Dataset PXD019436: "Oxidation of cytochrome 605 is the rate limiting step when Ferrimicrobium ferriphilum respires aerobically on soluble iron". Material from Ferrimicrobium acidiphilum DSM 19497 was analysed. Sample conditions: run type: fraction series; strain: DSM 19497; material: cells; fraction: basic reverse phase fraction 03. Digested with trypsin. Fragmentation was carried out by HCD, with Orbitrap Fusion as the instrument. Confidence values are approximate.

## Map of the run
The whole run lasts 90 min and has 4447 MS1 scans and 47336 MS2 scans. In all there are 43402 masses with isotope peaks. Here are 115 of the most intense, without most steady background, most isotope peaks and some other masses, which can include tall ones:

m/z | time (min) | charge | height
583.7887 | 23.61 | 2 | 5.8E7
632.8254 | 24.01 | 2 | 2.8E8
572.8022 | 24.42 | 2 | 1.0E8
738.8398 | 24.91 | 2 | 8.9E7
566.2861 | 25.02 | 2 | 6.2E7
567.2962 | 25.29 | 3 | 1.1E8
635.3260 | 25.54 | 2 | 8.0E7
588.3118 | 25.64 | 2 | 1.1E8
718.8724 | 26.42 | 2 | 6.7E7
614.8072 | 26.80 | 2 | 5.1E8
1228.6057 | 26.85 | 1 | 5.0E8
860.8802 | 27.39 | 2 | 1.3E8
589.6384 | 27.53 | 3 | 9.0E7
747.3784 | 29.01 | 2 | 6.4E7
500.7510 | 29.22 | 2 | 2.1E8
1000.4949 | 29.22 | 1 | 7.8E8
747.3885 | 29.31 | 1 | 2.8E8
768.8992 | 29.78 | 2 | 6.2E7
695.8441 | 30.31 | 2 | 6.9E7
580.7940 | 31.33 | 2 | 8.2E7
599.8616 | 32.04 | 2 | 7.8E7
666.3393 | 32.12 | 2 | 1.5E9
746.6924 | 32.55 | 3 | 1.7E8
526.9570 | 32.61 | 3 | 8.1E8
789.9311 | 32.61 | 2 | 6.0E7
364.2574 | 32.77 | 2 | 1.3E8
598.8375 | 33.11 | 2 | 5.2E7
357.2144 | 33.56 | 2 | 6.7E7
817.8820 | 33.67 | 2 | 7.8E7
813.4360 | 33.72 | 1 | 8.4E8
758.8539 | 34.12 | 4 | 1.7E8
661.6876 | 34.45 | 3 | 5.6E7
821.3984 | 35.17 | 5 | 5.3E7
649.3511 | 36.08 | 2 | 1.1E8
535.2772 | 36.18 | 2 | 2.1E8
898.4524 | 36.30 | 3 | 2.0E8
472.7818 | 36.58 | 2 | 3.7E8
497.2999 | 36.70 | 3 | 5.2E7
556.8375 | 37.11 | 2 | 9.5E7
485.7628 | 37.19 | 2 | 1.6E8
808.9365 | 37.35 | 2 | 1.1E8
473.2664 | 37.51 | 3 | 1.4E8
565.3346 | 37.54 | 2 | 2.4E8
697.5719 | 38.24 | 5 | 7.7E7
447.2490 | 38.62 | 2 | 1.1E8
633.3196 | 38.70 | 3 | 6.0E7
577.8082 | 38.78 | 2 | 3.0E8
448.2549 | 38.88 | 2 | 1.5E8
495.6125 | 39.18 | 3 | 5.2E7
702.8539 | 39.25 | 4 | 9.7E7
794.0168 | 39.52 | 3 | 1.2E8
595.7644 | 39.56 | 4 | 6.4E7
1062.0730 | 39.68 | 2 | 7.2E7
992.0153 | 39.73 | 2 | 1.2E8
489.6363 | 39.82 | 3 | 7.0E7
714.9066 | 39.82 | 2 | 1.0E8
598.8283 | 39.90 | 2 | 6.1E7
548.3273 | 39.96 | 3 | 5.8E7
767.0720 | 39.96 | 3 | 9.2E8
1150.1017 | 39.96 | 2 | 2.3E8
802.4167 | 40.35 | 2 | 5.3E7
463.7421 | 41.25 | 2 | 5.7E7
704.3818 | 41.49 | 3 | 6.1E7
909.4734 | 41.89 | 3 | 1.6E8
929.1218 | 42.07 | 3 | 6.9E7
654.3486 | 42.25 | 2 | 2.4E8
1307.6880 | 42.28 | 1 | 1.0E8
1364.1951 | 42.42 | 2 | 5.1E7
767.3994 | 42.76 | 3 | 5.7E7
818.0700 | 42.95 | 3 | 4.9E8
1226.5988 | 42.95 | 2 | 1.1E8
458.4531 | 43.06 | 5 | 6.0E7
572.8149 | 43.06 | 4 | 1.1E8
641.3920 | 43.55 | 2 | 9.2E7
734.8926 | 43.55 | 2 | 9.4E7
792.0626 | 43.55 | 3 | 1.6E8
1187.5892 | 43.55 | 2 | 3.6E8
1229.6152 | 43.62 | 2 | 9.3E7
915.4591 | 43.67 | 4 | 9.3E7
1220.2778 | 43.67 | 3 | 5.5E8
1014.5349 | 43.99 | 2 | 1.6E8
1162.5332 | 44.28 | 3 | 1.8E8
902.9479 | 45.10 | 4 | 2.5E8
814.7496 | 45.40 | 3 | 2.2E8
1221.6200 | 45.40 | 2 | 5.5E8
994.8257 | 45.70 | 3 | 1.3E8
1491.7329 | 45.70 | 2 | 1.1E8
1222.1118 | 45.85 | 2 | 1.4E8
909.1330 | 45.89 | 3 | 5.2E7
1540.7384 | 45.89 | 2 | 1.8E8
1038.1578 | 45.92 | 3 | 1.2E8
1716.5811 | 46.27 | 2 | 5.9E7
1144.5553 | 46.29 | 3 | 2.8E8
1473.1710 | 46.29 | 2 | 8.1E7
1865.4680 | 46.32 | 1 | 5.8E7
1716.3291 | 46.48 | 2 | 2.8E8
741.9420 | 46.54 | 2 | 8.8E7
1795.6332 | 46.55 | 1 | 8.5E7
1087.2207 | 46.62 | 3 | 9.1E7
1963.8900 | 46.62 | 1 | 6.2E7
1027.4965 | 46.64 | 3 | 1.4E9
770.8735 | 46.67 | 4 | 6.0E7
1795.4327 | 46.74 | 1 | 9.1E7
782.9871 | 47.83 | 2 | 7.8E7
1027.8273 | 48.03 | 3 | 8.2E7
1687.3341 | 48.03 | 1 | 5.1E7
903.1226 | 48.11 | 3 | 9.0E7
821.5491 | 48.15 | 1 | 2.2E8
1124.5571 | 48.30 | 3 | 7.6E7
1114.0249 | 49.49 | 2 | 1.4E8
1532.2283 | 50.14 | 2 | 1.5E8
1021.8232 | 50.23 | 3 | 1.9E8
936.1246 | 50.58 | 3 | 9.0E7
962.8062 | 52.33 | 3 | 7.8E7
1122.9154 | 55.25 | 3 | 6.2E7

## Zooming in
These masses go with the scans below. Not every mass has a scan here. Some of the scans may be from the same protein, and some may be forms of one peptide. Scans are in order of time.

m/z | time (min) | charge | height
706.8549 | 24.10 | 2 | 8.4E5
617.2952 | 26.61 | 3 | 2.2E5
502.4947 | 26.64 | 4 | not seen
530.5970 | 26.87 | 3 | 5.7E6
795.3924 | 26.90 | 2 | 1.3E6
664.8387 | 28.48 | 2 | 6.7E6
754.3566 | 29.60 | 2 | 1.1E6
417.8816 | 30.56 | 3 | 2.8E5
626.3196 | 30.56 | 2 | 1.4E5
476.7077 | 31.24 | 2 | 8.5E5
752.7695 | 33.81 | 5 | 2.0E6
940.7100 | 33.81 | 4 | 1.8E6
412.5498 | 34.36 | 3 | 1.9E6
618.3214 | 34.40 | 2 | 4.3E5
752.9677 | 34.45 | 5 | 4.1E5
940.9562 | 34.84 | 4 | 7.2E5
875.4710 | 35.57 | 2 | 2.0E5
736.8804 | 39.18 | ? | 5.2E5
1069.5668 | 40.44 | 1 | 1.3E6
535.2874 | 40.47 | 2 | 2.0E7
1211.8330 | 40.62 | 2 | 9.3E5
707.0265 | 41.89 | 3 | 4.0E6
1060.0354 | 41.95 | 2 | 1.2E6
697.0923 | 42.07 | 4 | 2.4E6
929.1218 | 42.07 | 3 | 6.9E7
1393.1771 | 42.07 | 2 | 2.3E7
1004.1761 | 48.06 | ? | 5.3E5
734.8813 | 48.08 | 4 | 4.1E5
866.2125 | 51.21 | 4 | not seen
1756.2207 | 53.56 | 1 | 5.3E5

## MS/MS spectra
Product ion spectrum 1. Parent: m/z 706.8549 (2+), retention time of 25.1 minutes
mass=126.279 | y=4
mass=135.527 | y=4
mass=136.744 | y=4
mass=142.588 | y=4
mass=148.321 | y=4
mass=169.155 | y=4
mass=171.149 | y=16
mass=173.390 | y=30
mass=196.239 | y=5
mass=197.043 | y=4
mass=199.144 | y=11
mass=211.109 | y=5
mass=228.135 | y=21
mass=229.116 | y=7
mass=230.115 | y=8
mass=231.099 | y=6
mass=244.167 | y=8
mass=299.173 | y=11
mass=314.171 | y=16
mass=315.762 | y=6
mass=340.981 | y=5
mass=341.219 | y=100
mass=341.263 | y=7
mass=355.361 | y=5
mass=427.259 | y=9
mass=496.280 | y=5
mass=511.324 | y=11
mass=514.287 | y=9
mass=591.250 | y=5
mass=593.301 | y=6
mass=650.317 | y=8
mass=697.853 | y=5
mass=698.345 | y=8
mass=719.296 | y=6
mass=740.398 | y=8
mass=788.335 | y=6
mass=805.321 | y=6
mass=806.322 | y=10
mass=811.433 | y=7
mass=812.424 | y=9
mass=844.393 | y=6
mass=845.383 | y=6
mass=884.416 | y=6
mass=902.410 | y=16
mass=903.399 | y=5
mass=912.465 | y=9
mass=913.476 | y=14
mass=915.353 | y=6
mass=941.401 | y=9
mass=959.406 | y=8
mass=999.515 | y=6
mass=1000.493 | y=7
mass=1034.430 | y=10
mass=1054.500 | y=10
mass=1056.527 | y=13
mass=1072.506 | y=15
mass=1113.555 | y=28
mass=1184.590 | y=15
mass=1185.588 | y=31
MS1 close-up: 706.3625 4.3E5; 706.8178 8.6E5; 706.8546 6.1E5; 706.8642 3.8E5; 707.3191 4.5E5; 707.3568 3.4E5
Annotation:
- 211.109: b2-H2O+
- 229.116: b2+
- 244.167: y2+
- 341.219: y3+
- 511.324: y5+
- 650.317: y14++
- 697.853: parent-H2O++
- 698.345: parent-NH3++
- 740.398: y7+
- 811.433: y8+
- 912.465: y9+
- 941.401: b11-H2O+
- 959.406: b11+
- 999.515: y10+
- 1054.500: b12-H2O+
- 1056.527: y11+
- 1072.506: b12+
- 1113.555: y12+
- 1184.590: y13+
Peptide call: IN[Deamidated]AGGSTANN[Deamidated]GIPPK (75%) / IN[Deamidated]AGGSTAN[Deamidated]NGIPPK (15%)
The fragments leave the site open.
Source protein: Peptidyl-prolyl cis-trans isomerase (cypB, A0A0D8FTG1)

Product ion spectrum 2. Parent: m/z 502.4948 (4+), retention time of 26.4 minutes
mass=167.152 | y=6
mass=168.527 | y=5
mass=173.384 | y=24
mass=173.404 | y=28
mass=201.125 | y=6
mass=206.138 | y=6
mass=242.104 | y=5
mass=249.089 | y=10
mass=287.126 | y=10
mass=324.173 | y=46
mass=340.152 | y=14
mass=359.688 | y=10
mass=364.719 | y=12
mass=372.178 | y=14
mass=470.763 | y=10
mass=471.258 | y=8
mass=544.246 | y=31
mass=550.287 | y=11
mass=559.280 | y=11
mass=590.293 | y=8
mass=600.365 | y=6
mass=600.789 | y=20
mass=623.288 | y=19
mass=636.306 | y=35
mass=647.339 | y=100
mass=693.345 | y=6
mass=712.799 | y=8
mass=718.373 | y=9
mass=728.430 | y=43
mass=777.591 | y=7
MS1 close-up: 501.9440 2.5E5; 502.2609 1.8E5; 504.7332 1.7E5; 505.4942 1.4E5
Annotation:
- 359.688: y6-H2O++
- 372.178: b6++
- 544.246: b10++
- 600.789: b11++
- 623.288: y5+
- 636.306: b12++
Peptide call: RADREN[Deamidated]SEGAIALSM[Oxidation]VDR (85%)
Source protein: Elongation factor Ts (tsf, A0A0D8FVW0)

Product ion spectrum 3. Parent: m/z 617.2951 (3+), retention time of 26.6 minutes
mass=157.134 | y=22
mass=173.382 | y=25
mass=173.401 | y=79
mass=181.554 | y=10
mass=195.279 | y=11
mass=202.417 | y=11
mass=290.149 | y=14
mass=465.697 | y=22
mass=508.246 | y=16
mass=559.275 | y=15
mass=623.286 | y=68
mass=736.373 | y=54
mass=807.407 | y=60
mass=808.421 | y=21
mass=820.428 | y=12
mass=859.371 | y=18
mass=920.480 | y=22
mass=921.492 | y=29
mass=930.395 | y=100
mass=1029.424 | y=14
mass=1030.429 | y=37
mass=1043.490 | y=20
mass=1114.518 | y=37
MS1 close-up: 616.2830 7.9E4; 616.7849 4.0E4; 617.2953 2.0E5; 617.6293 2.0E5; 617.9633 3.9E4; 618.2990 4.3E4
Annotation:
- 290.149: y2+
- 465.697: b9++
- 623.286: y5+
- 736.373: y6+
- 807.407: y7+
- 859.371: b8+
- 920.480: y8+
- 930.395: b9+
- 1043.490: b10+
- 1114.518: b11+
Peptide call: ADRENSEGAIALSM[Oxidation]VDR (90%)
Source protein: Elongation factor Ts (tsf, A0A0D8FVW0)

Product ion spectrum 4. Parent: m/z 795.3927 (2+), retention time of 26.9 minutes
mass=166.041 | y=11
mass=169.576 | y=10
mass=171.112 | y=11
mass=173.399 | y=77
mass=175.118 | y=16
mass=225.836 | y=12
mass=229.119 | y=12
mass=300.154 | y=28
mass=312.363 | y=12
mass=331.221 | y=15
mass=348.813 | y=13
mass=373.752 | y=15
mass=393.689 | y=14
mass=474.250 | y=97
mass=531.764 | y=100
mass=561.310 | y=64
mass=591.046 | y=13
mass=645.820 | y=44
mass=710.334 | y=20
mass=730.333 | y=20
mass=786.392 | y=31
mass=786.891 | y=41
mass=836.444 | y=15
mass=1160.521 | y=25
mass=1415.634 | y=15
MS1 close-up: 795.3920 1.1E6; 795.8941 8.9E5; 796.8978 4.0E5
Annotation:
- 171.112: b2+
- 175.118: y1+
- 229.119: int. LD
- 300.154: b3+
- 331.221: y2+
- 474.250: y8++
- 531.764: y9++
- 561.310: y4+
- 645.820: y11++
- 710.334: y12++
- 730.333: b7+
- 786.392: parent-H2O++
- 786.891: parent-NH3++
- 1160.521: y10-NH3+
Peptide call: VAELDDSLADTERR (99%)
Source protein: ATP synthase epsilon chain (atpC, A0A0D8FWQ8)

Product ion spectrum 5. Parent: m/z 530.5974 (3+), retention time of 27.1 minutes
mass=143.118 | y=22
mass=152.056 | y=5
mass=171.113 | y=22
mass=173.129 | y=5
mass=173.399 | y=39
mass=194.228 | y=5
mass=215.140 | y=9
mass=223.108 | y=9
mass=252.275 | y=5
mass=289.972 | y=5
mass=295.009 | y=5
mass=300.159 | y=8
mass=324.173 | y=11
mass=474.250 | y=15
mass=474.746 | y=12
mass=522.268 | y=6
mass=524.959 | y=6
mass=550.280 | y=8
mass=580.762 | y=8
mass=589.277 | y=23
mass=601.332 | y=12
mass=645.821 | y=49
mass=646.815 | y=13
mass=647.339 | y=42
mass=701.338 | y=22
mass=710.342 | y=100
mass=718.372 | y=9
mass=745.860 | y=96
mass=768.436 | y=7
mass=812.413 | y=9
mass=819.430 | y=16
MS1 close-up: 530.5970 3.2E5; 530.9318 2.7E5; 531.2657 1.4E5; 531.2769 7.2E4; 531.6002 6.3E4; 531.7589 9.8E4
Same neutral mass as scan 4, in a different charge state and at about the same time. Recurring here: that scan's b2+, b3+, y8++, y11++ and y12++.
Annotation:
- 143.118: a2+
- 171.113: b2+
- 300.159: b3+
- 474.250: y8++
- 580.762: y10-NH3++
- 589.277: y10++
- 645.821: y11++
- 701.338: y12-H2O++
- 710.342: y12++
- 745.860: y13++
Peptide call: VAELDDSLADTERR (90%)
Source protein: ATP synthase epsilon chain (atpC, A0A0D8FWQ8)

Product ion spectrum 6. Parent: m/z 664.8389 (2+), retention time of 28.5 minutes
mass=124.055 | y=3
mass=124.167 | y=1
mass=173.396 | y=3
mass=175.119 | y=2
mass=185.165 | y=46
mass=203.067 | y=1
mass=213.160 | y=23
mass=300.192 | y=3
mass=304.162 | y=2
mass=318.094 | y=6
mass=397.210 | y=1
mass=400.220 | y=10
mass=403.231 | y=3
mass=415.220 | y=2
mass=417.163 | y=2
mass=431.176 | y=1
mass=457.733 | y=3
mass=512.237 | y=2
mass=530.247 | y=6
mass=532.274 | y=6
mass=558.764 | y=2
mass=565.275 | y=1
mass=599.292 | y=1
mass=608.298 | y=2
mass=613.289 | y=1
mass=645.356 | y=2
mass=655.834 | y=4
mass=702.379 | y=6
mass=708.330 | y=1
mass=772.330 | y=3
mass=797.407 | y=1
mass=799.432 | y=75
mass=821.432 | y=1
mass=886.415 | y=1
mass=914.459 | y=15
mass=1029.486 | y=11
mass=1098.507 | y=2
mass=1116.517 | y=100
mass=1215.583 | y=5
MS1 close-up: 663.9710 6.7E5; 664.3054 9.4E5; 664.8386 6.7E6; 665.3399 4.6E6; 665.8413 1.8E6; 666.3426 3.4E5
Annotation:
- 175.119: y1+
- 185.165: a2+
- 203.067: int. SD
- 213.160: b2+
- 300.192: b3+
- 304.162: y2+
- 318.094: int. SDD
- 397.210: b4-H2O+
- 400.220: y7++
- 403.231: y3+
- 415.220: b4+
- 417.163: int. VSDD
- 457.733: y8++
- 512.237: b5-H2O+
- 530.247: b5+
- 532.274: y4+
- 558.764: y10++
- 599.292: y11-H2O++
- 608.298: y11++
- 645.356: y5+
- 655.834: parent-H2O++
- 702.379: y6+
- 797.407: b8+
- 799.432: y7+
- 914.459: y8+
- 1029.486: y9+
- 1098.507: y10-H2O+
- 1116.517: y10+
- 1215.583: y11+
Peptide call: LVSDDPGLEVER (99%)
Source protein: Elongation factor G (fusA1, A0A0D8FYU7)

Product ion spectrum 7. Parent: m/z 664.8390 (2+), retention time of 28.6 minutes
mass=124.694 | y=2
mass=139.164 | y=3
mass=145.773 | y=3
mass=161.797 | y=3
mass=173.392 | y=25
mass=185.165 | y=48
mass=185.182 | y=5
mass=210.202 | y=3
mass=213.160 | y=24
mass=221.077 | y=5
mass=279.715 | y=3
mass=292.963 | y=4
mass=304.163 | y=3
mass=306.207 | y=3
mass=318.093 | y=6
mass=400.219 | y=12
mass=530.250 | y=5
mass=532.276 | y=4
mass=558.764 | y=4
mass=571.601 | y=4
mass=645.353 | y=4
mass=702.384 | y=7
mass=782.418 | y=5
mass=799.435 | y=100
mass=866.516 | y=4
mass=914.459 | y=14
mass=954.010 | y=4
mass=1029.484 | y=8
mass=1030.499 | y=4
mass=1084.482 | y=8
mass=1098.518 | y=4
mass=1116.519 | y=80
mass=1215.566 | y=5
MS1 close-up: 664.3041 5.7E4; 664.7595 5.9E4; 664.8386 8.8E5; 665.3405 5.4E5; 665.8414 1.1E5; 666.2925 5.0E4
The same precursor as scan 6 and at about the same time. The peaks in common include that scan's y6+, y7+, y7++, y8+, y9+, y10+, y10++ and y11+.
Annotation:
- 185.165: a2+
- 213.160: b2+
- 304.163: y2+
- 318.093: int. SDD
- 400.219: y7++
- 530.250: b5+
- 532.276: y4+
- 558.764: y10++
- 645.353: y5+
- 702.384: y6+
- 782.418: y7-NH3+
- 799.435: y7+
- 914.459: y8+
- 1029.484: y9+
- 1098.518: y10-H2O+
- 1116.519: y10+
- 1215.566: y11+
Peptide call: LVSDDPGLEVER (99%)
Source protein: Elongation factor G (fusA1, A0A0D8FYU7)

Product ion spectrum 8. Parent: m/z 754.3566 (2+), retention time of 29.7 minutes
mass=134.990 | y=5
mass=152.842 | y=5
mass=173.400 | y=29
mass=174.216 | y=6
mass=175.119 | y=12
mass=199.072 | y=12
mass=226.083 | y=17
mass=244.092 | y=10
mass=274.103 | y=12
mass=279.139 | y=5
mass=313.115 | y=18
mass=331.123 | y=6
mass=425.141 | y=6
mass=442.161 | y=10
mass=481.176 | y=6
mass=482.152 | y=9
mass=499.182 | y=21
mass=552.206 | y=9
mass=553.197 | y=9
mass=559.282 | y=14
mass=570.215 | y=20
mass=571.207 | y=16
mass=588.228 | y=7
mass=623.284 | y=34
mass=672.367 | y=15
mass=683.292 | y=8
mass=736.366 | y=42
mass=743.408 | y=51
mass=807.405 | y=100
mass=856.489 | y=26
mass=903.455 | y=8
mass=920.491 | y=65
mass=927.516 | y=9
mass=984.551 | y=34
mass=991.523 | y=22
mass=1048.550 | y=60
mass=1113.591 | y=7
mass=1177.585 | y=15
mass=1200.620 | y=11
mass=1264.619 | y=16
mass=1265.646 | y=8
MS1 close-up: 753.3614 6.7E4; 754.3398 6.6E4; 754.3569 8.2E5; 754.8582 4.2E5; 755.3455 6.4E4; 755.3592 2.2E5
Relative to scan 3, the neutral mass is about 342.16 Da lighter. The peaks in common include that scan's y5+, y6+, y7+ and y8+. Shifted by that mass: scan 3's b9+ to 588.228 (b6+ here).
Annotation:
- 175.119: y1+
- 226.083: b2-H2O+
- 244.092: b2+
- 274.103: int. SEG
- 313.115: b3-H2O+
- 331.123: b3+
- 442.161: b4-H2O+
- 499.182: b5-H2O+
- 559.282: y5-CH4SO+
- 570.215: b6-H2O+
- 571.207: b6-NH3+
- 588.228: b6+
- 623.284: y5+
- 672.367: y6-CH4SO+
- 683.292: b7-H2O+
- 736.366: y6+
- 743.408: y7-CH4SO+
- 807.405: y7+
- 856.489: y8-CH4SO+
- 903.455: y8-NH3+
- 920.491: y8+
- 984.551: y10-CH4SO+
- 991.523: y9+
- 1048.550: y10+
- 1113.591: y11-CH4SO+
- 1177.585: y11+
- 1200.620: y12-CH4SO+
- 1264.619: y12+
Peptide call: ENSEGAIALSM[Oxidation]VDR (99%)
Source protein: Elongation factor Ts (tsf, A0A0D8FVW0)

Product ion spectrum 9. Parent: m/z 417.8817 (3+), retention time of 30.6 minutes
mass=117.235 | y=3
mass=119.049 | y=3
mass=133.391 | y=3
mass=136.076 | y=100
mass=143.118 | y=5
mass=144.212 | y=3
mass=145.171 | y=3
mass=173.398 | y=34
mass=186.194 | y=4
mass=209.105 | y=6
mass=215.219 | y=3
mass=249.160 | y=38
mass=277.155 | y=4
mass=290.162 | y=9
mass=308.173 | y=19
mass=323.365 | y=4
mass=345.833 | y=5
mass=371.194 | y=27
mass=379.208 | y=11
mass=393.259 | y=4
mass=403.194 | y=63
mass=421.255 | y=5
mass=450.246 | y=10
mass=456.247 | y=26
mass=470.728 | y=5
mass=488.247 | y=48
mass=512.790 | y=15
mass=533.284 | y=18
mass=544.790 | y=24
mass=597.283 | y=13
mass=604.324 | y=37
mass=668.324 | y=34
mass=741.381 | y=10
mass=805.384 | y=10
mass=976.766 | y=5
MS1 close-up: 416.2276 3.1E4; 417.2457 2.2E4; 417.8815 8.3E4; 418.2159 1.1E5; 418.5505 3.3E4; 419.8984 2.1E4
Annotation:
- 136.076: Y immonium
- 209.105: int. HA
- 249.160: a2+
- 277.155: b2+
- 308.173: int. GIH
- 371.194: y7-CH4SO++
- 379.208: y3+
- 403.194: y7++
- 421.255: int. LGIH
- 450.246: y4+
- 456.247: y9-CH4SO++
- 488.247: y9++
- 512.790: y10-CH4SO++
- 533.284: y5-CH4SO+
- 544.790: y10++
- 597.283: y5+
- 604.324: y6-CH4SO+
- 668.324: y6+
- 741.381: y7-CH4SO+
- 805.384: y7+
Peptide call: YLGIHAM[Oxidation]AFGR (99%)
Source protein: Putative oxidoreductasec (FEAC_04140, A0A0D8FWK3)

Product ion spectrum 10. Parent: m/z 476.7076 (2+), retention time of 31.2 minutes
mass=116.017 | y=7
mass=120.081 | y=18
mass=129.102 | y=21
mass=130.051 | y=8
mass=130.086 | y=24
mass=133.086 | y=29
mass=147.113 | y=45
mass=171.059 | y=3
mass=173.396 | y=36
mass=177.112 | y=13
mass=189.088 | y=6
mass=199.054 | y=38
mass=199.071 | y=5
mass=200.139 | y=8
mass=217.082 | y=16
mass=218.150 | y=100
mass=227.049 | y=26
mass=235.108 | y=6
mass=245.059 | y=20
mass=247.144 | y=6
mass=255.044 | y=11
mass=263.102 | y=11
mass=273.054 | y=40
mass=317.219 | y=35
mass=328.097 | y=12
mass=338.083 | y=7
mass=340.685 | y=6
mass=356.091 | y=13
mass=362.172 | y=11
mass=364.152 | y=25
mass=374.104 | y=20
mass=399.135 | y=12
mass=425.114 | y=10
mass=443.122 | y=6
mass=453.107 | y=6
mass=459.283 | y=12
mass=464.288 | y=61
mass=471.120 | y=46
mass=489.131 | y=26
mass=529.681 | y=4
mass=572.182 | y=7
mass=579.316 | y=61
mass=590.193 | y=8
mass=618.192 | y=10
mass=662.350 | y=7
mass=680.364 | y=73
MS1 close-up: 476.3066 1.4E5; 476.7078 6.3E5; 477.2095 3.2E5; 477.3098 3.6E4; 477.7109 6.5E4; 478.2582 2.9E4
Annotation:
- 116.017: a1+
- 120.081: F immonium
- 129.102: y1-H2O+
- 130.086: y1-NH3+
- 147.113: y1+
- 189.088: int. TD-CO
- 199.071: int. TD-H2O
- 200.139: y2-H2O+
- 217.082: int. TD
- 218.150: y2+
- 235.108: int. DF-CO
- 245.059: a2+
- 247.144: int. FV
- 255.044: b2-H2O+
- 263.102: int. DF
- 273.054: b2+
- 317.219: y3+
- 340.685: y6++
- 356.091: b3-H2O+
- 362.172: int. DFV
- 364.152: int. TDF
- 374.104: b3+
- 464.288: y4+
- 471.120: b4-H2O+
- 489.131: b4+
- 579.316: y5+
- 618.192: b5-H2O+
- 662.350: y6-H2O+
- 680.364: y6+
Peptide call: C[Pyro-carbamidomethyl]ETDFVAK (75%)
Source protein: Elongation factor Ts (tsf, A0A0D8FVW0), if the peptide is right

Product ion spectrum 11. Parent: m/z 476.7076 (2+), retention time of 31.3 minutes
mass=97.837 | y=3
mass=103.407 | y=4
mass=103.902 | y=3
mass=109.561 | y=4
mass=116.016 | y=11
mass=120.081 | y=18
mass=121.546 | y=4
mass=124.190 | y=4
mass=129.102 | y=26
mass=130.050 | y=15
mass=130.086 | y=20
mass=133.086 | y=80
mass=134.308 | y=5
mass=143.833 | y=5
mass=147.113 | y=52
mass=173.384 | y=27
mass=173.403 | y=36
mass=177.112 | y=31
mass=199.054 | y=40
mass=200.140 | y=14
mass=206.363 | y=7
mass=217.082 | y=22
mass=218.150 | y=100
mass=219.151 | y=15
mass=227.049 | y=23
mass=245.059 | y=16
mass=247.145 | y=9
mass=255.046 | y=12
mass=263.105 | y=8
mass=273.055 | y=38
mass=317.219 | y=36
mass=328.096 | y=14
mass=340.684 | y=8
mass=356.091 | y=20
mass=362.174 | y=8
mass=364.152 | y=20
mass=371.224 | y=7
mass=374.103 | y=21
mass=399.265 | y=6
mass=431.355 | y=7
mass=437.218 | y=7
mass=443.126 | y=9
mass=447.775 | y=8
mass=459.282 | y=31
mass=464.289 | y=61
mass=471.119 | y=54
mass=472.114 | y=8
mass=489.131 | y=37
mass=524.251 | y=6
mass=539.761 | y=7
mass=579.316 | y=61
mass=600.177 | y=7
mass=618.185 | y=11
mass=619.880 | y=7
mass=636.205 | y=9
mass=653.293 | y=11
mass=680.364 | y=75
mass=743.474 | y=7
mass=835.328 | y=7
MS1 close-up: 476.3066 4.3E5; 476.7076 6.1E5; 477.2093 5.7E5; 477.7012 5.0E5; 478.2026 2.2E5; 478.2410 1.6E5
Annotation:
- 116.016: a1+
- 120.081: F immonium
- 129.102: y1-H2O+
- 130.086: y1-NH3+
- 147.113: y1+
- 200.140: y2-H2O+
- 217.082: int. TD
- 218.150: y2+
- 219.151: int. FV-CO
- 245.059: a2+
- 247.145: int. FV
- 255.046: b2-H2O+
- 263.105: int. DF
- 273.055: b2+
- 317.219: y3+
- 340.684: y6++
- 356.091: b3-H2O+
- 362.174: int. DFV
- 364.152: int. TDF
- 374.103: b3+
- 464.289: y4+
- 471.119: b4-H2O+
- 489.131: b4+
- 579.316: y5+
- 618.185: b5-H2O+
- 636.205: b5+
- 680.364: y6+
Peptide call: C[Pyro-carbamidomethyl]ETDFVAK (75%)
Source protein: Elongation factor Ts (tsf, A0A0D8FVW0), if the peptide is right

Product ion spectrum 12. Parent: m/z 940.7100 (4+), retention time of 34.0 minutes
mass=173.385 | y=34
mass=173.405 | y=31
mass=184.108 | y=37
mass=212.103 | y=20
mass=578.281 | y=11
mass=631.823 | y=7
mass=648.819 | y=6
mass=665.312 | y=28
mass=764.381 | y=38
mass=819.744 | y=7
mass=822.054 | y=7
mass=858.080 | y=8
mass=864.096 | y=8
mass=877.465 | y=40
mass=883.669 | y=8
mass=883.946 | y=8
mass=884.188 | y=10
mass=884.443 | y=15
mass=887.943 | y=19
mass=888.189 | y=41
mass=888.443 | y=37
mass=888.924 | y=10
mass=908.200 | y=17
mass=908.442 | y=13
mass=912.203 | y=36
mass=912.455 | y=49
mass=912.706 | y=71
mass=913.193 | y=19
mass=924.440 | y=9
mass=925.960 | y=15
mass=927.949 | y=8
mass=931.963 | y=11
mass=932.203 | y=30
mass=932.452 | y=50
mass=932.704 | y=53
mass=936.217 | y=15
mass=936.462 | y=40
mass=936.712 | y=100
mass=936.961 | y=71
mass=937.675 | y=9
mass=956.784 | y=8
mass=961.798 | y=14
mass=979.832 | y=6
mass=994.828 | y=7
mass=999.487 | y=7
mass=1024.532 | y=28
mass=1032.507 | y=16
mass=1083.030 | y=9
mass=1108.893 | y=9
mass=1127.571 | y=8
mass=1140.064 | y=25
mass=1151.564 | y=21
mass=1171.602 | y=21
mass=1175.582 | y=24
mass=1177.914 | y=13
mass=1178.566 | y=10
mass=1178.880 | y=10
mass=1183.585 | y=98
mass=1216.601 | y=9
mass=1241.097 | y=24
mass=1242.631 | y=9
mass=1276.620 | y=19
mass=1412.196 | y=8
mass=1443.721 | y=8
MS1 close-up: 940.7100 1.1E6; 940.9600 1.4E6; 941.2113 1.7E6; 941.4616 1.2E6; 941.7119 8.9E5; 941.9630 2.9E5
Annotation:
- 184.108: a2+
- 212.103: b2+
- 578.281: y6+
- 631.823: b13-NH3++
- 665.312: y7+
- 764.381: y8+
- 877.465: y9+
- 887.943: y35++++
- 888.189: y35++++ 13C
- 888.443: y35++++ 13C2
- 912.203: y36++++
- 912.455: y36++++ 13C
- 912.706: y36++++ 13C2
- 932.452: b19-H2O++
- 936.217: parent-H2O++++
- 936.462: parent-NH3++++
- 936.712: parent-NH3++++ 13C
- 936.961: parent-NH3++++ 13C2
- 961.798: b28+++
- 999.487: b29+++
- 1024.532: y10+
- 1032.507: y20++
- 1083.030: y21++
- 1140.064: y22++
- 1171.602: y11+
- 1175.582: y23++
- 1178.566: b24-H2O++
- 1183.585: y35+++
- 1241.097: y24++
- 1276.620: y25++
- 1412.196: y28++
- 1443.721: y14+
Peptide call: NPPAGSYHLGTIAMANTGKPHSNGSQFFIVSGTSGEK (90%)
Source protein: Peptidyl-prolyl cis-trans isomerase (cypB, A0A0D8FTG1)

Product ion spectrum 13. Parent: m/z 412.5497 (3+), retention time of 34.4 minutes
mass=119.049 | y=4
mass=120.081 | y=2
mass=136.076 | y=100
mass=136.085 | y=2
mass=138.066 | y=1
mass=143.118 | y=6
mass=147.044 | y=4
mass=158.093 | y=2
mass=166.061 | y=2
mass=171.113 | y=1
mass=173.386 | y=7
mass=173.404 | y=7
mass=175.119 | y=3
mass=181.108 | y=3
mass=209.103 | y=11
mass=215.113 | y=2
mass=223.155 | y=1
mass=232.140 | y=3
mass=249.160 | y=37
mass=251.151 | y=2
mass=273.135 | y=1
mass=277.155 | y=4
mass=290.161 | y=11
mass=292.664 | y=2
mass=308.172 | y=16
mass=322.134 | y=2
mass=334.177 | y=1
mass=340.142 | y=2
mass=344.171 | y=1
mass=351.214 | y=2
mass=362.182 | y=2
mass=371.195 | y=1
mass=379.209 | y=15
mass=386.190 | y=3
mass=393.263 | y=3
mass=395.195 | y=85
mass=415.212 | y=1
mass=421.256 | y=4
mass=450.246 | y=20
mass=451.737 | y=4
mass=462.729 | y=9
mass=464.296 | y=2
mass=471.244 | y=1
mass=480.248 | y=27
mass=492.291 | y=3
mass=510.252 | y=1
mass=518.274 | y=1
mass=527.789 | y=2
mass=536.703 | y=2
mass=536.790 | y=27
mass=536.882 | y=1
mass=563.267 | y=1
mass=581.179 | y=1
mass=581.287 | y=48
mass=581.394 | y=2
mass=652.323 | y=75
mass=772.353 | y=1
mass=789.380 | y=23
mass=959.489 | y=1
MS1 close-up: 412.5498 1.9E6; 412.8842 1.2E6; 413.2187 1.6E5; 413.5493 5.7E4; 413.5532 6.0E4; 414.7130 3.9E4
Compared with scan 9, the neutral mass is about 16.00 Da lighter. Recurring here: scan 9's b2+, y3+ and y4+. Moved by the same mass, divided by the ion's charge: scan 9's y5+ to 581.287, y6+ to 652.323, y7+ to 789.380, y7++ to 395.195, y9++ to 480.248.
Annotation:
- 120.081: F immonium
- 136.076: Y immonium
- 143.118: int. LG-CO
- 158.093: y1-NH3+
- 171.113: int. LG
- 175.119: y1+
- 181.108: int. HA-CO
- 209.103: int. HA
- 215.113: y2-NH3+
- 223.155: int. IH-CO
- 232.140: y2+
- 249.160: a2+
- 251.151: int. IH
- 277.155: b2+
- 292.664: b5++
- 308.172: int. GIH
- 334.177: b3+
- 340.142: int. HAM
- 362.182: y3-NH3+
- 379.209: y3+
- 395.195: y7++
- 421.256: int. LGIH
- 450.246: y4+
- 451.737: y8++
- 480.248: y9++
- 536.790: y10++
- 581.287: y5+
- 652.323: y6+
- 772.353: y7-NH3+
- 789.380: y7+
- 959.489: y9+
Peptide call: YLGIHAMAFGR (99%)
Source protein: Putative oxidoreductasec (FEAC_04140, A0A0D8FWK3)

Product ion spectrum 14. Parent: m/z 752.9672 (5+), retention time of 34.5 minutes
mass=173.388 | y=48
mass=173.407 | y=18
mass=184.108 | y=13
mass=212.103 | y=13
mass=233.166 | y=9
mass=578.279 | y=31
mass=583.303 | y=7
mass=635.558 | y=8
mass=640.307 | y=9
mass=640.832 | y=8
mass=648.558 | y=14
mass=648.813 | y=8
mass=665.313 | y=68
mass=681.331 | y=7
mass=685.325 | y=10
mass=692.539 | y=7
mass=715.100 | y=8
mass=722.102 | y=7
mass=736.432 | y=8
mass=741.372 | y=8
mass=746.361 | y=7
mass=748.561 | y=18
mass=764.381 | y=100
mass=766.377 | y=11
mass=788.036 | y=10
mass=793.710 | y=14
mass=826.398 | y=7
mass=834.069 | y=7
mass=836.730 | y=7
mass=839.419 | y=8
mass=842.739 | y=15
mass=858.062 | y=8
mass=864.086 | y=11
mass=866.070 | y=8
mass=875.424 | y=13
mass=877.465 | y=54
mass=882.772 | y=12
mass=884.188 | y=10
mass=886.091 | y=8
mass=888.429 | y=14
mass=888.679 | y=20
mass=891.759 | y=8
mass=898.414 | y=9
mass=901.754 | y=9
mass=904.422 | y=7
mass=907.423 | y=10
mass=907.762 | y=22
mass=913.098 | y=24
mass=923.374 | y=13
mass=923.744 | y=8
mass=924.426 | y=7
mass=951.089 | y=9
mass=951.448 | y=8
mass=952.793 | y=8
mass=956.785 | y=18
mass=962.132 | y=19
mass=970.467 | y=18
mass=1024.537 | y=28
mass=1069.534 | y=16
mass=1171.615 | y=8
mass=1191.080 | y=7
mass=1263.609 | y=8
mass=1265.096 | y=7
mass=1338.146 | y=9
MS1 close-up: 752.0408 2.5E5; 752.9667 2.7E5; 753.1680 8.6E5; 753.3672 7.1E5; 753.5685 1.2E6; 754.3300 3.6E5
Annotation:
- 184.108: a2+
- 212.103: b2+
- 578.279: y6+
- 665.313: y7+
- 685.325: y13-NH3++
- 741.372: b15++
- 746.361: y8-H2O+
- 764.381: y8+
- 864.086: b26+++
- 877.465: y9+
- 913.098: b27+++
- 962.132: b28+++
- 1024.537: y10+
- 1171.615: y11+
Peptide call: NPPAGSYHLGTIAMANTGKPHSN[Deamidated]GSQFFIVSGTSGEK (40%) / NPPAGSYHLGTIAMANTGKPHSNGSQ[Deamidated]FFIVSGTSGEK (10%) / NPPAGSYHLGTIAMAN[Deamidated]TGKPHSNGSQFFIVSGTSGEK (5%)
The fragments leave the site open.
Source protein: Peptidyl-prolyl cis-trans isomerase (cypB, A0A0D8FTG1), if the peptide is right

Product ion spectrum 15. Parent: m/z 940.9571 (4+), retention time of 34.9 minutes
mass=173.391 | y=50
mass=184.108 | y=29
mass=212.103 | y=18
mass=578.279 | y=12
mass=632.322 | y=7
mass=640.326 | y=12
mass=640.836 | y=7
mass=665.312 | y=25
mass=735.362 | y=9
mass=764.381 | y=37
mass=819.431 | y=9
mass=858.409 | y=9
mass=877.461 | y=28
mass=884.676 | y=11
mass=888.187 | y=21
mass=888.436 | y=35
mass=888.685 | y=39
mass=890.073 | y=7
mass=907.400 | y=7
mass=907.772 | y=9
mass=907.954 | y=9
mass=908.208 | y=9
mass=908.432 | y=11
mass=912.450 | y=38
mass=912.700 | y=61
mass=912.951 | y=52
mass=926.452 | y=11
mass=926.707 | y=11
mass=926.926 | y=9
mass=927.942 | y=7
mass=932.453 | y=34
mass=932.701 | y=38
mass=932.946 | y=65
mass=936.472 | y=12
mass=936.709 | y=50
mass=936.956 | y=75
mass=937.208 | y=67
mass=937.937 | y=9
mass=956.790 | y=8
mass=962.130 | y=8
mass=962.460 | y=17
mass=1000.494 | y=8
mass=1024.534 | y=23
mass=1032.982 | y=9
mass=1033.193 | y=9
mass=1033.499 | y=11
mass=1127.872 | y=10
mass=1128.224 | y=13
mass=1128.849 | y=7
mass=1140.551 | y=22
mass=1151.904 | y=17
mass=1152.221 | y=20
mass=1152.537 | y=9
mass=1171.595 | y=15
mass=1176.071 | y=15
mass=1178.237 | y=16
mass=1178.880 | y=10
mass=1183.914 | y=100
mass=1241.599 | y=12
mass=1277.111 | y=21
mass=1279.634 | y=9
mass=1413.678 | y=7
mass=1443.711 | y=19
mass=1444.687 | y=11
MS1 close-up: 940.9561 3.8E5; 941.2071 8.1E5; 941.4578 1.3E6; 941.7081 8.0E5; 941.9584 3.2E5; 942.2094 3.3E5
Compared with scan 12, the neutral mass is about 0.99 Da heavier. Shared peaks include that scan's b2+, y6+, y7+, y8+, y9+, y10+, y11+ and y14+. Shifted by that mass, divided by the ion's charge: scan 12's b28+++ to 962.130, y22++ to 1140.551, y23++ to 1176.071, y24++ to 1241.599, y25++ to 1277.111.
Annotation:
- 184.108: a2+
- 212.103: b2+
- 578.279: y6+
- 640.326: b13++
- 665.312: y7+
- 764.381: y8+
- 877.461: y9+
- 888.187: y35++++
- 888.436: y35++++ 13C
- 888.685: y35++++ 13C2
- 912.450: y36++++
- 912.700: y36++++ 13C
- 912.951: y36++++ 13C2
- 932.946: b19-NH3++
- 936.709: parent-NH3++++
- 936.956: parent-NH3++++ 13C
- 937.208: parent-NH3++++ 13C2
- 962.130: b28+++
- 962.460: b28+++ 13C
- 1024.534: y10+
- 1127.872: y33+++
- 1140.551: y22++
- 1171.595: y11+
- 1176.071: y23++
- 1183.914: y35+++
- 1241.599: y24++
- 1277.111: y25++
- 1279.634: b13+
- 1443.711: y14+
Peptide call: NPPAGSYHLGTIAMANTGKPHSN[Deamidated]GSQFFIVSGTSGEK (65%) / NPPAGSYHLGTIAMAN[Deamidated]TGKPHSNGSQFFIVSGTSGEK (15%) / NPPAGSYHLGTIAMANTGKPHSNGSQ[Deamidated]FFIVSGTSGEK (5%)
The fragments leave the site open.
Source protein: Peptidyl-prolyl cis-trans isomerase (cypB, A0A0D8FTG1)

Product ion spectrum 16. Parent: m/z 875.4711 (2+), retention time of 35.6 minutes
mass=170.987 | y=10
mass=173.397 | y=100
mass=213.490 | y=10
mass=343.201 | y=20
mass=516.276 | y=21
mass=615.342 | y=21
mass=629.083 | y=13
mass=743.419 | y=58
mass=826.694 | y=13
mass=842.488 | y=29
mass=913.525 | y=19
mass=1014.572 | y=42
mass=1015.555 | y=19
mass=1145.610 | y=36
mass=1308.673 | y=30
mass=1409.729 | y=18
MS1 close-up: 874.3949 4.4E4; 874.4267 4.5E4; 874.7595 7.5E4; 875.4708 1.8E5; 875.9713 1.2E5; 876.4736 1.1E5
Annotation:
- 343.201: int. VAAT
- 743.419: y8+
- 842.488: y9+
- 913.525: y10+
- 1014.572: y11+
- 1145.610: y12+
- 1308.673: y13+
- 1409.729: y14+
Peptide call: VVAATYMTAVGAVGGQVR (90%)
Source protein: UDP-N-acetylglucosamine 1-carboxyvinyltransferase (murA, A0A0D8FW83)

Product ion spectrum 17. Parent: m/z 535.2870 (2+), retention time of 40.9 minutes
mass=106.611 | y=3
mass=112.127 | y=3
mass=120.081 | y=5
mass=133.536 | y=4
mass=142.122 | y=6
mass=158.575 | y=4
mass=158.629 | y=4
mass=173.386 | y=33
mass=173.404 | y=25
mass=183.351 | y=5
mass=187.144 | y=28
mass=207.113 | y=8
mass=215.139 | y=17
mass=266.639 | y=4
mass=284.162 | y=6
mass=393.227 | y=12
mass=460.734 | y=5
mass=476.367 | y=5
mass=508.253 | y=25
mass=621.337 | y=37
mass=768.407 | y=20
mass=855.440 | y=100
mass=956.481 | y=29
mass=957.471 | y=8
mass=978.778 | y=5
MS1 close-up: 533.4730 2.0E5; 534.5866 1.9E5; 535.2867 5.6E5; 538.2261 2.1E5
Annotation:
- 120.081: F immonium
- 187.144: a2+
- 215.139: b2+
- 284.162: b3-H2O+
- 393.227: y3+
- 508.253: y4+
- 621.337: y5+
- 768.407: y6+
- 855.440: y7+
- 956.481: y8+
Peptide call: LTSFLDFAR (99%)
Source protein: dTDP-glucose 4,6-dehydratase (rfbB, A0A0D8FUD2)

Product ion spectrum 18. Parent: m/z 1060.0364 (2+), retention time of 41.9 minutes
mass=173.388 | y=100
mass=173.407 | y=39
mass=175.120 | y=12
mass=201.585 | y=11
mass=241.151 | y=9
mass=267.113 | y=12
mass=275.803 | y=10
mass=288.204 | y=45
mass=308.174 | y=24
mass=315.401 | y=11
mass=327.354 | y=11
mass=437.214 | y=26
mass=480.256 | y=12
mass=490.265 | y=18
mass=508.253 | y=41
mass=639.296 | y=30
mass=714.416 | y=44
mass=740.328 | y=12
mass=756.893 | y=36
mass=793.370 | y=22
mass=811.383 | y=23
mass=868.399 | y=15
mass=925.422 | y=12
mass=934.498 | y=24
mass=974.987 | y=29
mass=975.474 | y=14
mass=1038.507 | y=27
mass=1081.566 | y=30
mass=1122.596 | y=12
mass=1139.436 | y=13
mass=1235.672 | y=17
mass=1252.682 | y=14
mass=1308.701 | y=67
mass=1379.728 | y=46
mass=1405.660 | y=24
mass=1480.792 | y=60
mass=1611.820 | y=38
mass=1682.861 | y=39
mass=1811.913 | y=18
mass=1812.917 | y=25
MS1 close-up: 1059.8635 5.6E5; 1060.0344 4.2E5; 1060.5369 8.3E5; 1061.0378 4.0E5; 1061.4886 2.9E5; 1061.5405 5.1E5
Annotation:
- 175.120: y1+
- 288.204: y2+
- 308.174: b3+
- 437.214: b4+
- 480.256: a5+
- 508.253: b5+
- 639.296: b6+
- 714.416: y6+
- 793.370: b8-H2O+
- 811.383: b8+
- 868.399: b9+
- 925.422: b10+
- 934.498: y8+
- 974.987: y18++
- 1038.507: b11+
- 1081.566: y9+
- 1308.701: y12+
- 1379.728: y13+
- 1405.660: b14+
- 1480.792: y14+
- 1611.820: y15+
- 1682.861: y16+
- 1811.913: y17+
- 1812.917: y17+ 13C
Peptide call: GIHEAMTAGGLFGYPLTDIR (99%)
Source protein: Elongation factor G (fusA1, A0A0D8FYU7)

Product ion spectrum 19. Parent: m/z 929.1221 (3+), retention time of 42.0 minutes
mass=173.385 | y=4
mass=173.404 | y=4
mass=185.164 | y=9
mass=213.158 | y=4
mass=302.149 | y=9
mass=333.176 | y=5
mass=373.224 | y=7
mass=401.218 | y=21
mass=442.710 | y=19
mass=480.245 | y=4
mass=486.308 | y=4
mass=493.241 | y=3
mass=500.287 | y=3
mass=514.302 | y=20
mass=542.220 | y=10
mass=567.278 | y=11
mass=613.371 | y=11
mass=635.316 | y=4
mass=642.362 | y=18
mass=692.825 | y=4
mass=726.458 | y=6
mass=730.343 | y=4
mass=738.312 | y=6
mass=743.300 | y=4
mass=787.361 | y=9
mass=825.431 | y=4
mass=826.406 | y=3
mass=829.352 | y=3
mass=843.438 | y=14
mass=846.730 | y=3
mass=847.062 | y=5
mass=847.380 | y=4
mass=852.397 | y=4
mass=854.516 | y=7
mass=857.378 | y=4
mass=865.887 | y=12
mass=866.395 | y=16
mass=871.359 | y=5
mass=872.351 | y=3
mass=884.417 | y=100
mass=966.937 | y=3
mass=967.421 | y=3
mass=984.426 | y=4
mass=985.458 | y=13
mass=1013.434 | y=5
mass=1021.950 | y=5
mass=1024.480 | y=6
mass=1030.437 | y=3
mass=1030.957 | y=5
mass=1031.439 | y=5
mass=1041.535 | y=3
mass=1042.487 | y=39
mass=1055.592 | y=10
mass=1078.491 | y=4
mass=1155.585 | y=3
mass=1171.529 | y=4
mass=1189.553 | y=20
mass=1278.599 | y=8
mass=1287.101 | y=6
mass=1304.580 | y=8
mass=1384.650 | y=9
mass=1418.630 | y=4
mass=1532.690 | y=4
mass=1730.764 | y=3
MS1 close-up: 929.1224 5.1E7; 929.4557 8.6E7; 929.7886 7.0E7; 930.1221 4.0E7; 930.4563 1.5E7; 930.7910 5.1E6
Annotation:
- 185.164: a2+
- 213.158: b2+
- 302.149: int. PGF
- 333.176: y3+
- 401.218: int. PGFV
- 442.710: y8++
- 480.245: y4+
- 486.308: a5+
- 493.241: y9++
- 514.302: b5+
- 542.220: int. PTNND
- 567.278: y5+
- 613.371: b6+
- 642.362: int. PGFVIQ
- 726.458: b7+
- 730.343: y6+
- 787.361: y7+
- 854.516: b8+
- 857.378: y16-NH3++
- 865.887: y16++
- 866.395: y8-H2O+
- 884.417: y8+
- 985.458: y9+
- 1021.950: y20-NH3++
- 1024.480: y10-H2O+
- 1042.487: y10+
- 1055.592: b11+
- 1078.491: y21-NH3++
- 1171.529: y11-H2O+
- 1189.553: y11+
- 1278.599: y25-NH3++
- 1287.101: y25++
- 1304.580: y12+
- 1418.630: y13+
- 1730.764: y16+
Peptide call: VIPGFVIQGGSPTNNDFGTPGYSFADK (99%)
Source protein: Peptidyl-prolyl cis-trans isomerase (cypB, A0A0D8FTG1)

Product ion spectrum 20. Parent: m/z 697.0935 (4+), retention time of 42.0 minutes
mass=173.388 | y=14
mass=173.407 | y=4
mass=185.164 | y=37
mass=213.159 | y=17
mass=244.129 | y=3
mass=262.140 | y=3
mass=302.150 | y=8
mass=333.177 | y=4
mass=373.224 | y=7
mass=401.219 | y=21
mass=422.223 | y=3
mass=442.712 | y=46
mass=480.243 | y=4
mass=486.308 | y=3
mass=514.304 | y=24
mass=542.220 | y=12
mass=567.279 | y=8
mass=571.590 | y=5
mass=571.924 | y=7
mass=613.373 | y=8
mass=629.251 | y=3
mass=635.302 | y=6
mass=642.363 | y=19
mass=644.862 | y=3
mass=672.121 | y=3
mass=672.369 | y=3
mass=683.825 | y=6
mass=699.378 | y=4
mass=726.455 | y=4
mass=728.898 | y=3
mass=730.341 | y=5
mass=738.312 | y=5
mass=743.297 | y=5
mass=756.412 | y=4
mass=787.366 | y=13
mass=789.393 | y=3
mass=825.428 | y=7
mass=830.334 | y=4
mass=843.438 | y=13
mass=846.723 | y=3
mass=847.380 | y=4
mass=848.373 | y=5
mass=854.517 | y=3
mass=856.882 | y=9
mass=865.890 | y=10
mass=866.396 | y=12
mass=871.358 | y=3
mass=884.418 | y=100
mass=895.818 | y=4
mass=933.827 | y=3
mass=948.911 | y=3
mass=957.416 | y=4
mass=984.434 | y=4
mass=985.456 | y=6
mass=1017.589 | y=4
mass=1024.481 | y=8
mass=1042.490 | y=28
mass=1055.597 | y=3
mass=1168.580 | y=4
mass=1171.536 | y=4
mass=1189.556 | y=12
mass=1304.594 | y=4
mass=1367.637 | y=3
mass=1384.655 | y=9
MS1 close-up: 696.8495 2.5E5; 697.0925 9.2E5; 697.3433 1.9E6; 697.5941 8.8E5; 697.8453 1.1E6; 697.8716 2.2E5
The same neutral mass as scan 19, at another charge and at about the same time. The peaks in common include that scan's y7+, y8+, y8++, y9+, y10+, y11+, y12+ and y16++.
Annotation:
- 185.164: a2+
- 213.159: b2+
- 244.129: y2-H2O+
- 262.140: y2+
- 302.150: int. PGF
- 333.177: y3+
- 401.219: int. PGFV
- 442.712: y8++
- 480.243: y4+
- 486.308: a5+
- 514.304: b5+
- 542.220: int. PTNND
- 567.279: y5+
- 613.373: b6+
- 642.363: int. PGFVIQ
- 726.455: b7+
- 730.341: y6+
- 787.366: y7+
- 854.517: b8+
- 856.882: y16-H2O++
- 865.890: y16++
- 866.396: y8-H2O+
- 884.418: y8+
- 957.416: y19-H2O++
- 985.456: y9+
- 1024.481: y10-H2O+
- 1042.490: y10+
- 1055.597: b11+
- 1171.536: y11-H2O+
- 1189.556: y11+
- 1304.594: y12+
Peptide call: VIPGFVIQGGSPTNNDFGTPGYSFADK (99%)
Source protein: Peptidyl-prolyl cis-trans isomerase (cypB, A0A0D8FTG1)

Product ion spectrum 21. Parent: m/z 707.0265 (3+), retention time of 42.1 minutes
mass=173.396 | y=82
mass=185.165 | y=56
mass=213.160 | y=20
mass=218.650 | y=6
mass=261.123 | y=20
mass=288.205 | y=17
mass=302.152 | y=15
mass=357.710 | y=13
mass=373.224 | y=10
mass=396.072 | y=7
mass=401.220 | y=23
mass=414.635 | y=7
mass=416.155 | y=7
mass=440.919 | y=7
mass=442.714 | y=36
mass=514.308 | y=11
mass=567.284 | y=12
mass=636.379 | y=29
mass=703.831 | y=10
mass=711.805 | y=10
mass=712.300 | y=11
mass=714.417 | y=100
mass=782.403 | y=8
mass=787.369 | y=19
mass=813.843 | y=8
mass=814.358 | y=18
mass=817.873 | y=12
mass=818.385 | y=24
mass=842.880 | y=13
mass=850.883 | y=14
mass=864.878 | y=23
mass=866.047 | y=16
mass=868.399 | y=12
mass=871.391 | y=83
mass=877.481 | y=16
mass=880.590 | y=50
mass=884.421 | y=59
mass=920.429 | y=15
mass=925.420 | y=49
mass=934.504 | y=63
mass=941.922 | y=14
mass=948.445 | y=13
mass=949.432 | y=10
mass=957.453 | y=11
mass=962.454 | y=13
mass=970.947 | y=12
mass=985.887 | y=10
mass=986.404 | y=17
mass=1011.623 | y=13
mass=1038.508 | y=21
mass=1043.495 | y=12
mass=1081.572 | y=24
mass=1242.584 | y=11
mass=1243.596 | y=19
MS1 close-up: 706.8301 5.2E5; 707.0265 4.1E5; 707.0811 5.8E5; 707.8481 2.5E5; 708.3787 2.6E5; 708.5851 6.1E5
The same neutral mass as scan 18, in a different charge state and at about the same time. Recurring here: that scan's b9+, b10+, b11+, y2+, y6+, y8+ and y9+.
Annotation:
- 288.205: y2+
- 357.710: y6++
- 714.417: y6+
- 868.399: b9+
- 877.481: y7+
- 925.420: b10+
- 934.504: y8+
- 1038.508: b11+
- 1081.572: y9+
- 1242.584: b13+
Peptide call: GIHEAMTAGGLFGYPLTDIR (90%)
Source protein: Elongation factor G (fusA1, A0A0D8FYU7)

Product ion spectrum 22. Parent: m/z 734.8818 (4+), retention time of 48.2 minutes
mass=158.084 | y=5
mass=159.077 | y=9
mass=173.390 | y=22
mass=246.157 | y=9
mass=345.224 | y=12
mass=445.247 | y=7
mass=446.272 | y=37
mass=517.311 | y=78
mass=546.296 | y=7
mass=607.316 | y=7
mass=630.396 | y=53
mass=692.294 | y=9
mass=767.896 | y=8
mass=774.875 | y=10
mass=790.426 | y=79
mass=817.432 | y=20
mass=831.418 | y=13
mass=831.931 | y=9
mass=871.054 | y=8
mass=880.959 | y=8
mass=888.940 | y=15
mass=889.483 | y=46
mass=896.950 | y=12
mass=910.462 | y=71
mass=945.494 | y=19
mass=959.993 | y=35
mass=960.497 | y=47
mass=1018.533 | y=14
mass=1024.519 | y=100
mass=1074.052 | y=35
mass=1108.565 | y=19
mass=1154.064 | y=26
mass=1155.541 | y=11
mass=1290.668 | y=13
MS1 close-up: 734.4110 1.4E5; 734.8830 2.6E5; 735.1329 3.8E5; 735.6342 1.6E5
Annotation:
- 159.077: b2+
- 246.157: y2+
- 345.224: y3+
- 445.247: y8++
- 446.272: y4+
- 517.311: y5+
- 607.316: b18+++
- 630.396: y6+
- 767.896: b15++
- 790.426: y7+
- 817.432: b16++
- 889.483: y8+
- 910.462: b18++
- 945.494: b10+
- 959.993: b19++
- 960.497: b19++ 13C
- 1018.533: y9+
- 1024.519: b20++
- 1074.052: b21++
- 1154.064: b22++
- 1290.668: b13+
Peptide call: SALGDVAFLAHHAPFVGEVEVC[Carbamidomethyl]LATVAR (99%)
Source protein: ATP synthase epsilon chain (atpC, A0A0D8FWQ8)

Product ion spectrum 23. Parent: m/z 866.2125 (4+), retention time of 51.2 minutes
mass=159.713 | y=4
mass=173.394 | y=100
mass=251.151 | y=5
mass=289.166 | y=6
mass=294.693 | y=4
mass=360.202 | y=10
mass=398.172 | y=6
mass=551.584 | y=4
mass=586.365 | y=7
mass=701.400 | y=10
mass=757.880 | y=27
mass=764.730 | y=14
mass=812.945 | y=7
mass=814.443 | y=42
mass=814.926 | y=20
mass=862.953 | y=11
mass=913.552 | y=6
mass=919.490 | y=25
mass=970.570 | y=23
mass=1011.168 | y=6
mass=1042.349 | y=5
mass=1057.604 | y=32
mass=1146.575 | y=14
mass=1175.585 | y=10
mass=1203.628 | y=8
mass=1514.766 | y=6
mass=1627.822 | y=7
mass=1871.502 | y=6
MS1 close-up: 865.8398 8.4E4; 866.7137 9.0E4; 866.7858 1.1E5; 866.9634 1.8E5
Annotation:
- 251.151: b2+
- 289.166: y2+
- 360.202: y3+
- 398.172: int. PDAN
- 586.365: y5+
- 701.400: y6+
- 757.880: b13++
- 764.730: b21+++
- 812.945: y16++
- 862.953: b15++
- 913.552: y8+
- 919.490: b16++
- 970.570: y9+
- 1057.604: y10+
- 1146.575: b21++
- 1175.585: b10+
- 1514.766: b13+
- 1627.822: b14+
Peptide call: LHETLSEHIDPLELPLPDANGLSGVIDLLANR (90%)
Source protein: Elongation factor G (fusA1, A0A0D8FYU7)

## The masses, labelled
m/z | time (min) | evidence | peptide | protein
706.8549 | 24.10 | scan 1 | IN[Deamidated]AGGSTANN[Deamidated]GIPPK (site uncertain) | cypB
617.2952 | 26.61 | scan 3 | ADRENSEGAIALSM[Oxidation]VDR | tsf
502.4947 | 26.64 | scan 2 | RADREN[Deamidated]SEGAIALSM[Oxidation]VDR | tsf
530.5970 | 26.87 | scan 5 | VAELDDSLADTERR | atpC
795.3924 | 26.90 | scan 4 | VAELDDSLADTERR | atpC
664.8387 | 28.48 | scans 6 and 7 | LVSDDPGLEVER | fusA1
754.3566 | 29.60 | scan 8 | ENSEGAIALSM[Oxidation]VDR | tsf
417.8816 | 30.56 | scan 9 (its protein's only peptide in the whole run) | YLGIHAM[Oxidation]AFGR | Putative oxidoreductasec (A0A0D8FWK3) (rests on one peptide)
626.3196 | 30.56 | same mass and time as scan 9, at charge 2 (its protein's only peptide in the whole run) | YLGIHAM[Oxidation]AFGR | Putative oxidoreductasec (A0A0D8FWK3) (rests on one peptide)
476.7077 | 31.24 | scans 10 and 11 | C[Pyro-carbamidomethyl]ETDFVAK (uncertain) | tsf, if the peptide is right
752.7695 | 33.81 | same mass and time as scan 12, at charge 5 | NPPAGSYHLGTIAMANTGKPHSNGSQFFIVSGTSGEK | cypB
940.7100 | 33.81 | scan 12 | NPPAGSYHLGTIAMANTGKPHSNGSQFFIVSGTSGEK | cypB
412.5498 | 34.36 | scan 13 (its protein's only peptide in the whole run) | YLGIHAMAFGR | Putative oxidoreductasec (A0A0D8FWK3) (rests on one peptide)
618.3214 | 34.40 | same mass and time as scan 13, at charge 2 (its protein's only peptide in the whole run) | YLGIHAMAFGR | Putative oxidoreductasec (A0A0D8FWK3) (rests on one peptide)
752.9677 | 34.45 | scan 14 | NPPAGSYHLGTIAMANTGKPHSN[Deamidated]GSQFFIVSGTSGEK (only a guess) | cypB, if the peptide is right
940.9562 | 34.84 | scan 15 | NPPAGSYHLGTIAMANTGKPHSN[Deamidated]GSQFFIVSGTSGEK (site uncertain) | cypB
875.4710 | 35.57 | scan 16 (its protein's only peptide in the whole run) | VVAATYMTAVGAVGGQVR | murA (rests on one peptide)
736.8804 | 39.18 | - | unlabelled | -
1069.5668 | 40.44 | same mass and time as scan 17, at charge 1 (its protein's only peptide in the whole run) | LTSFLDFAR | rfbB (rests on one peptide)
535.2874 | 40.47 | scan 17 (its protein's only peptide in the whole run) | LTSFLDFAR | rfbB (rests on one peptide)
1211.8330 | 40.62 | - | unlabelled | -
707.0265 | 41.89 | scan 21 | GIHEAMTAGGLFGYPLTDIR | fusA1
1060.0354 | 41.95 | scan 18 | GIHEAMTAGGLFGYPLTDIR | fusA1
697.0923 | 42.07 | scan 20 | VIPGFVIQGGSPTNNDFGTPGYSFADK | cypB
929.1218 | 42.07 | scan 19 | VIPGFVIQGGSPTNNDFGTPGYSFADK | cypB
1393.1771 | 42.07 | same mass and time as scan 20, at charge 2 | VIPGFVIQGGSPTNNDFGTPGYSFADK | cypB
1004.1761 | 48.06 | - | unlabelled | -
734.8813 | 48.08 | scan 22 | SALGDVAFLAHHAPFVGEVEVC[Carbamidomethyl]LATVAR | atpC
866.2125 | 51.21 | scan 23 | LHETLSEHIDPLELPLPDANGLSGVIDLLANR | fusA1
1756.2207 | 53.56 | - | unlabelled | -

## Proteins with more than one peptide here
- Scans 1, 12, 15, 19 and 20: 3 peptides of Peptidyl-prolyl cis-trans isomerase (cypB, A0A0D8FTG1). These scans cover residues 151-214 and 236-250 of its 264 residues. Scan 14 may belong here too.
- Scans 2, 3 and 8: 3 peptides of Elongation factor Ts (tsf, A0A0D8FVW0). These scans cover residues 52-69 of its 265 residues. Scans 10 and 11 may belong here too.
- Scans 4, 5 and 22: 2 peptides of ATP synthase epsilon chain (atpC, A0A0D8FWQ8). These scans cover residues 29-56 and 107-120 of its 130 residues.
- Scans 6, 7, 18, 21 and 23: 3 peptides of Elongation factor G (fusA1, A0A0D8FYU7). These scans cover residues 180-211, 434-445 and 548-567 of its 696 residues.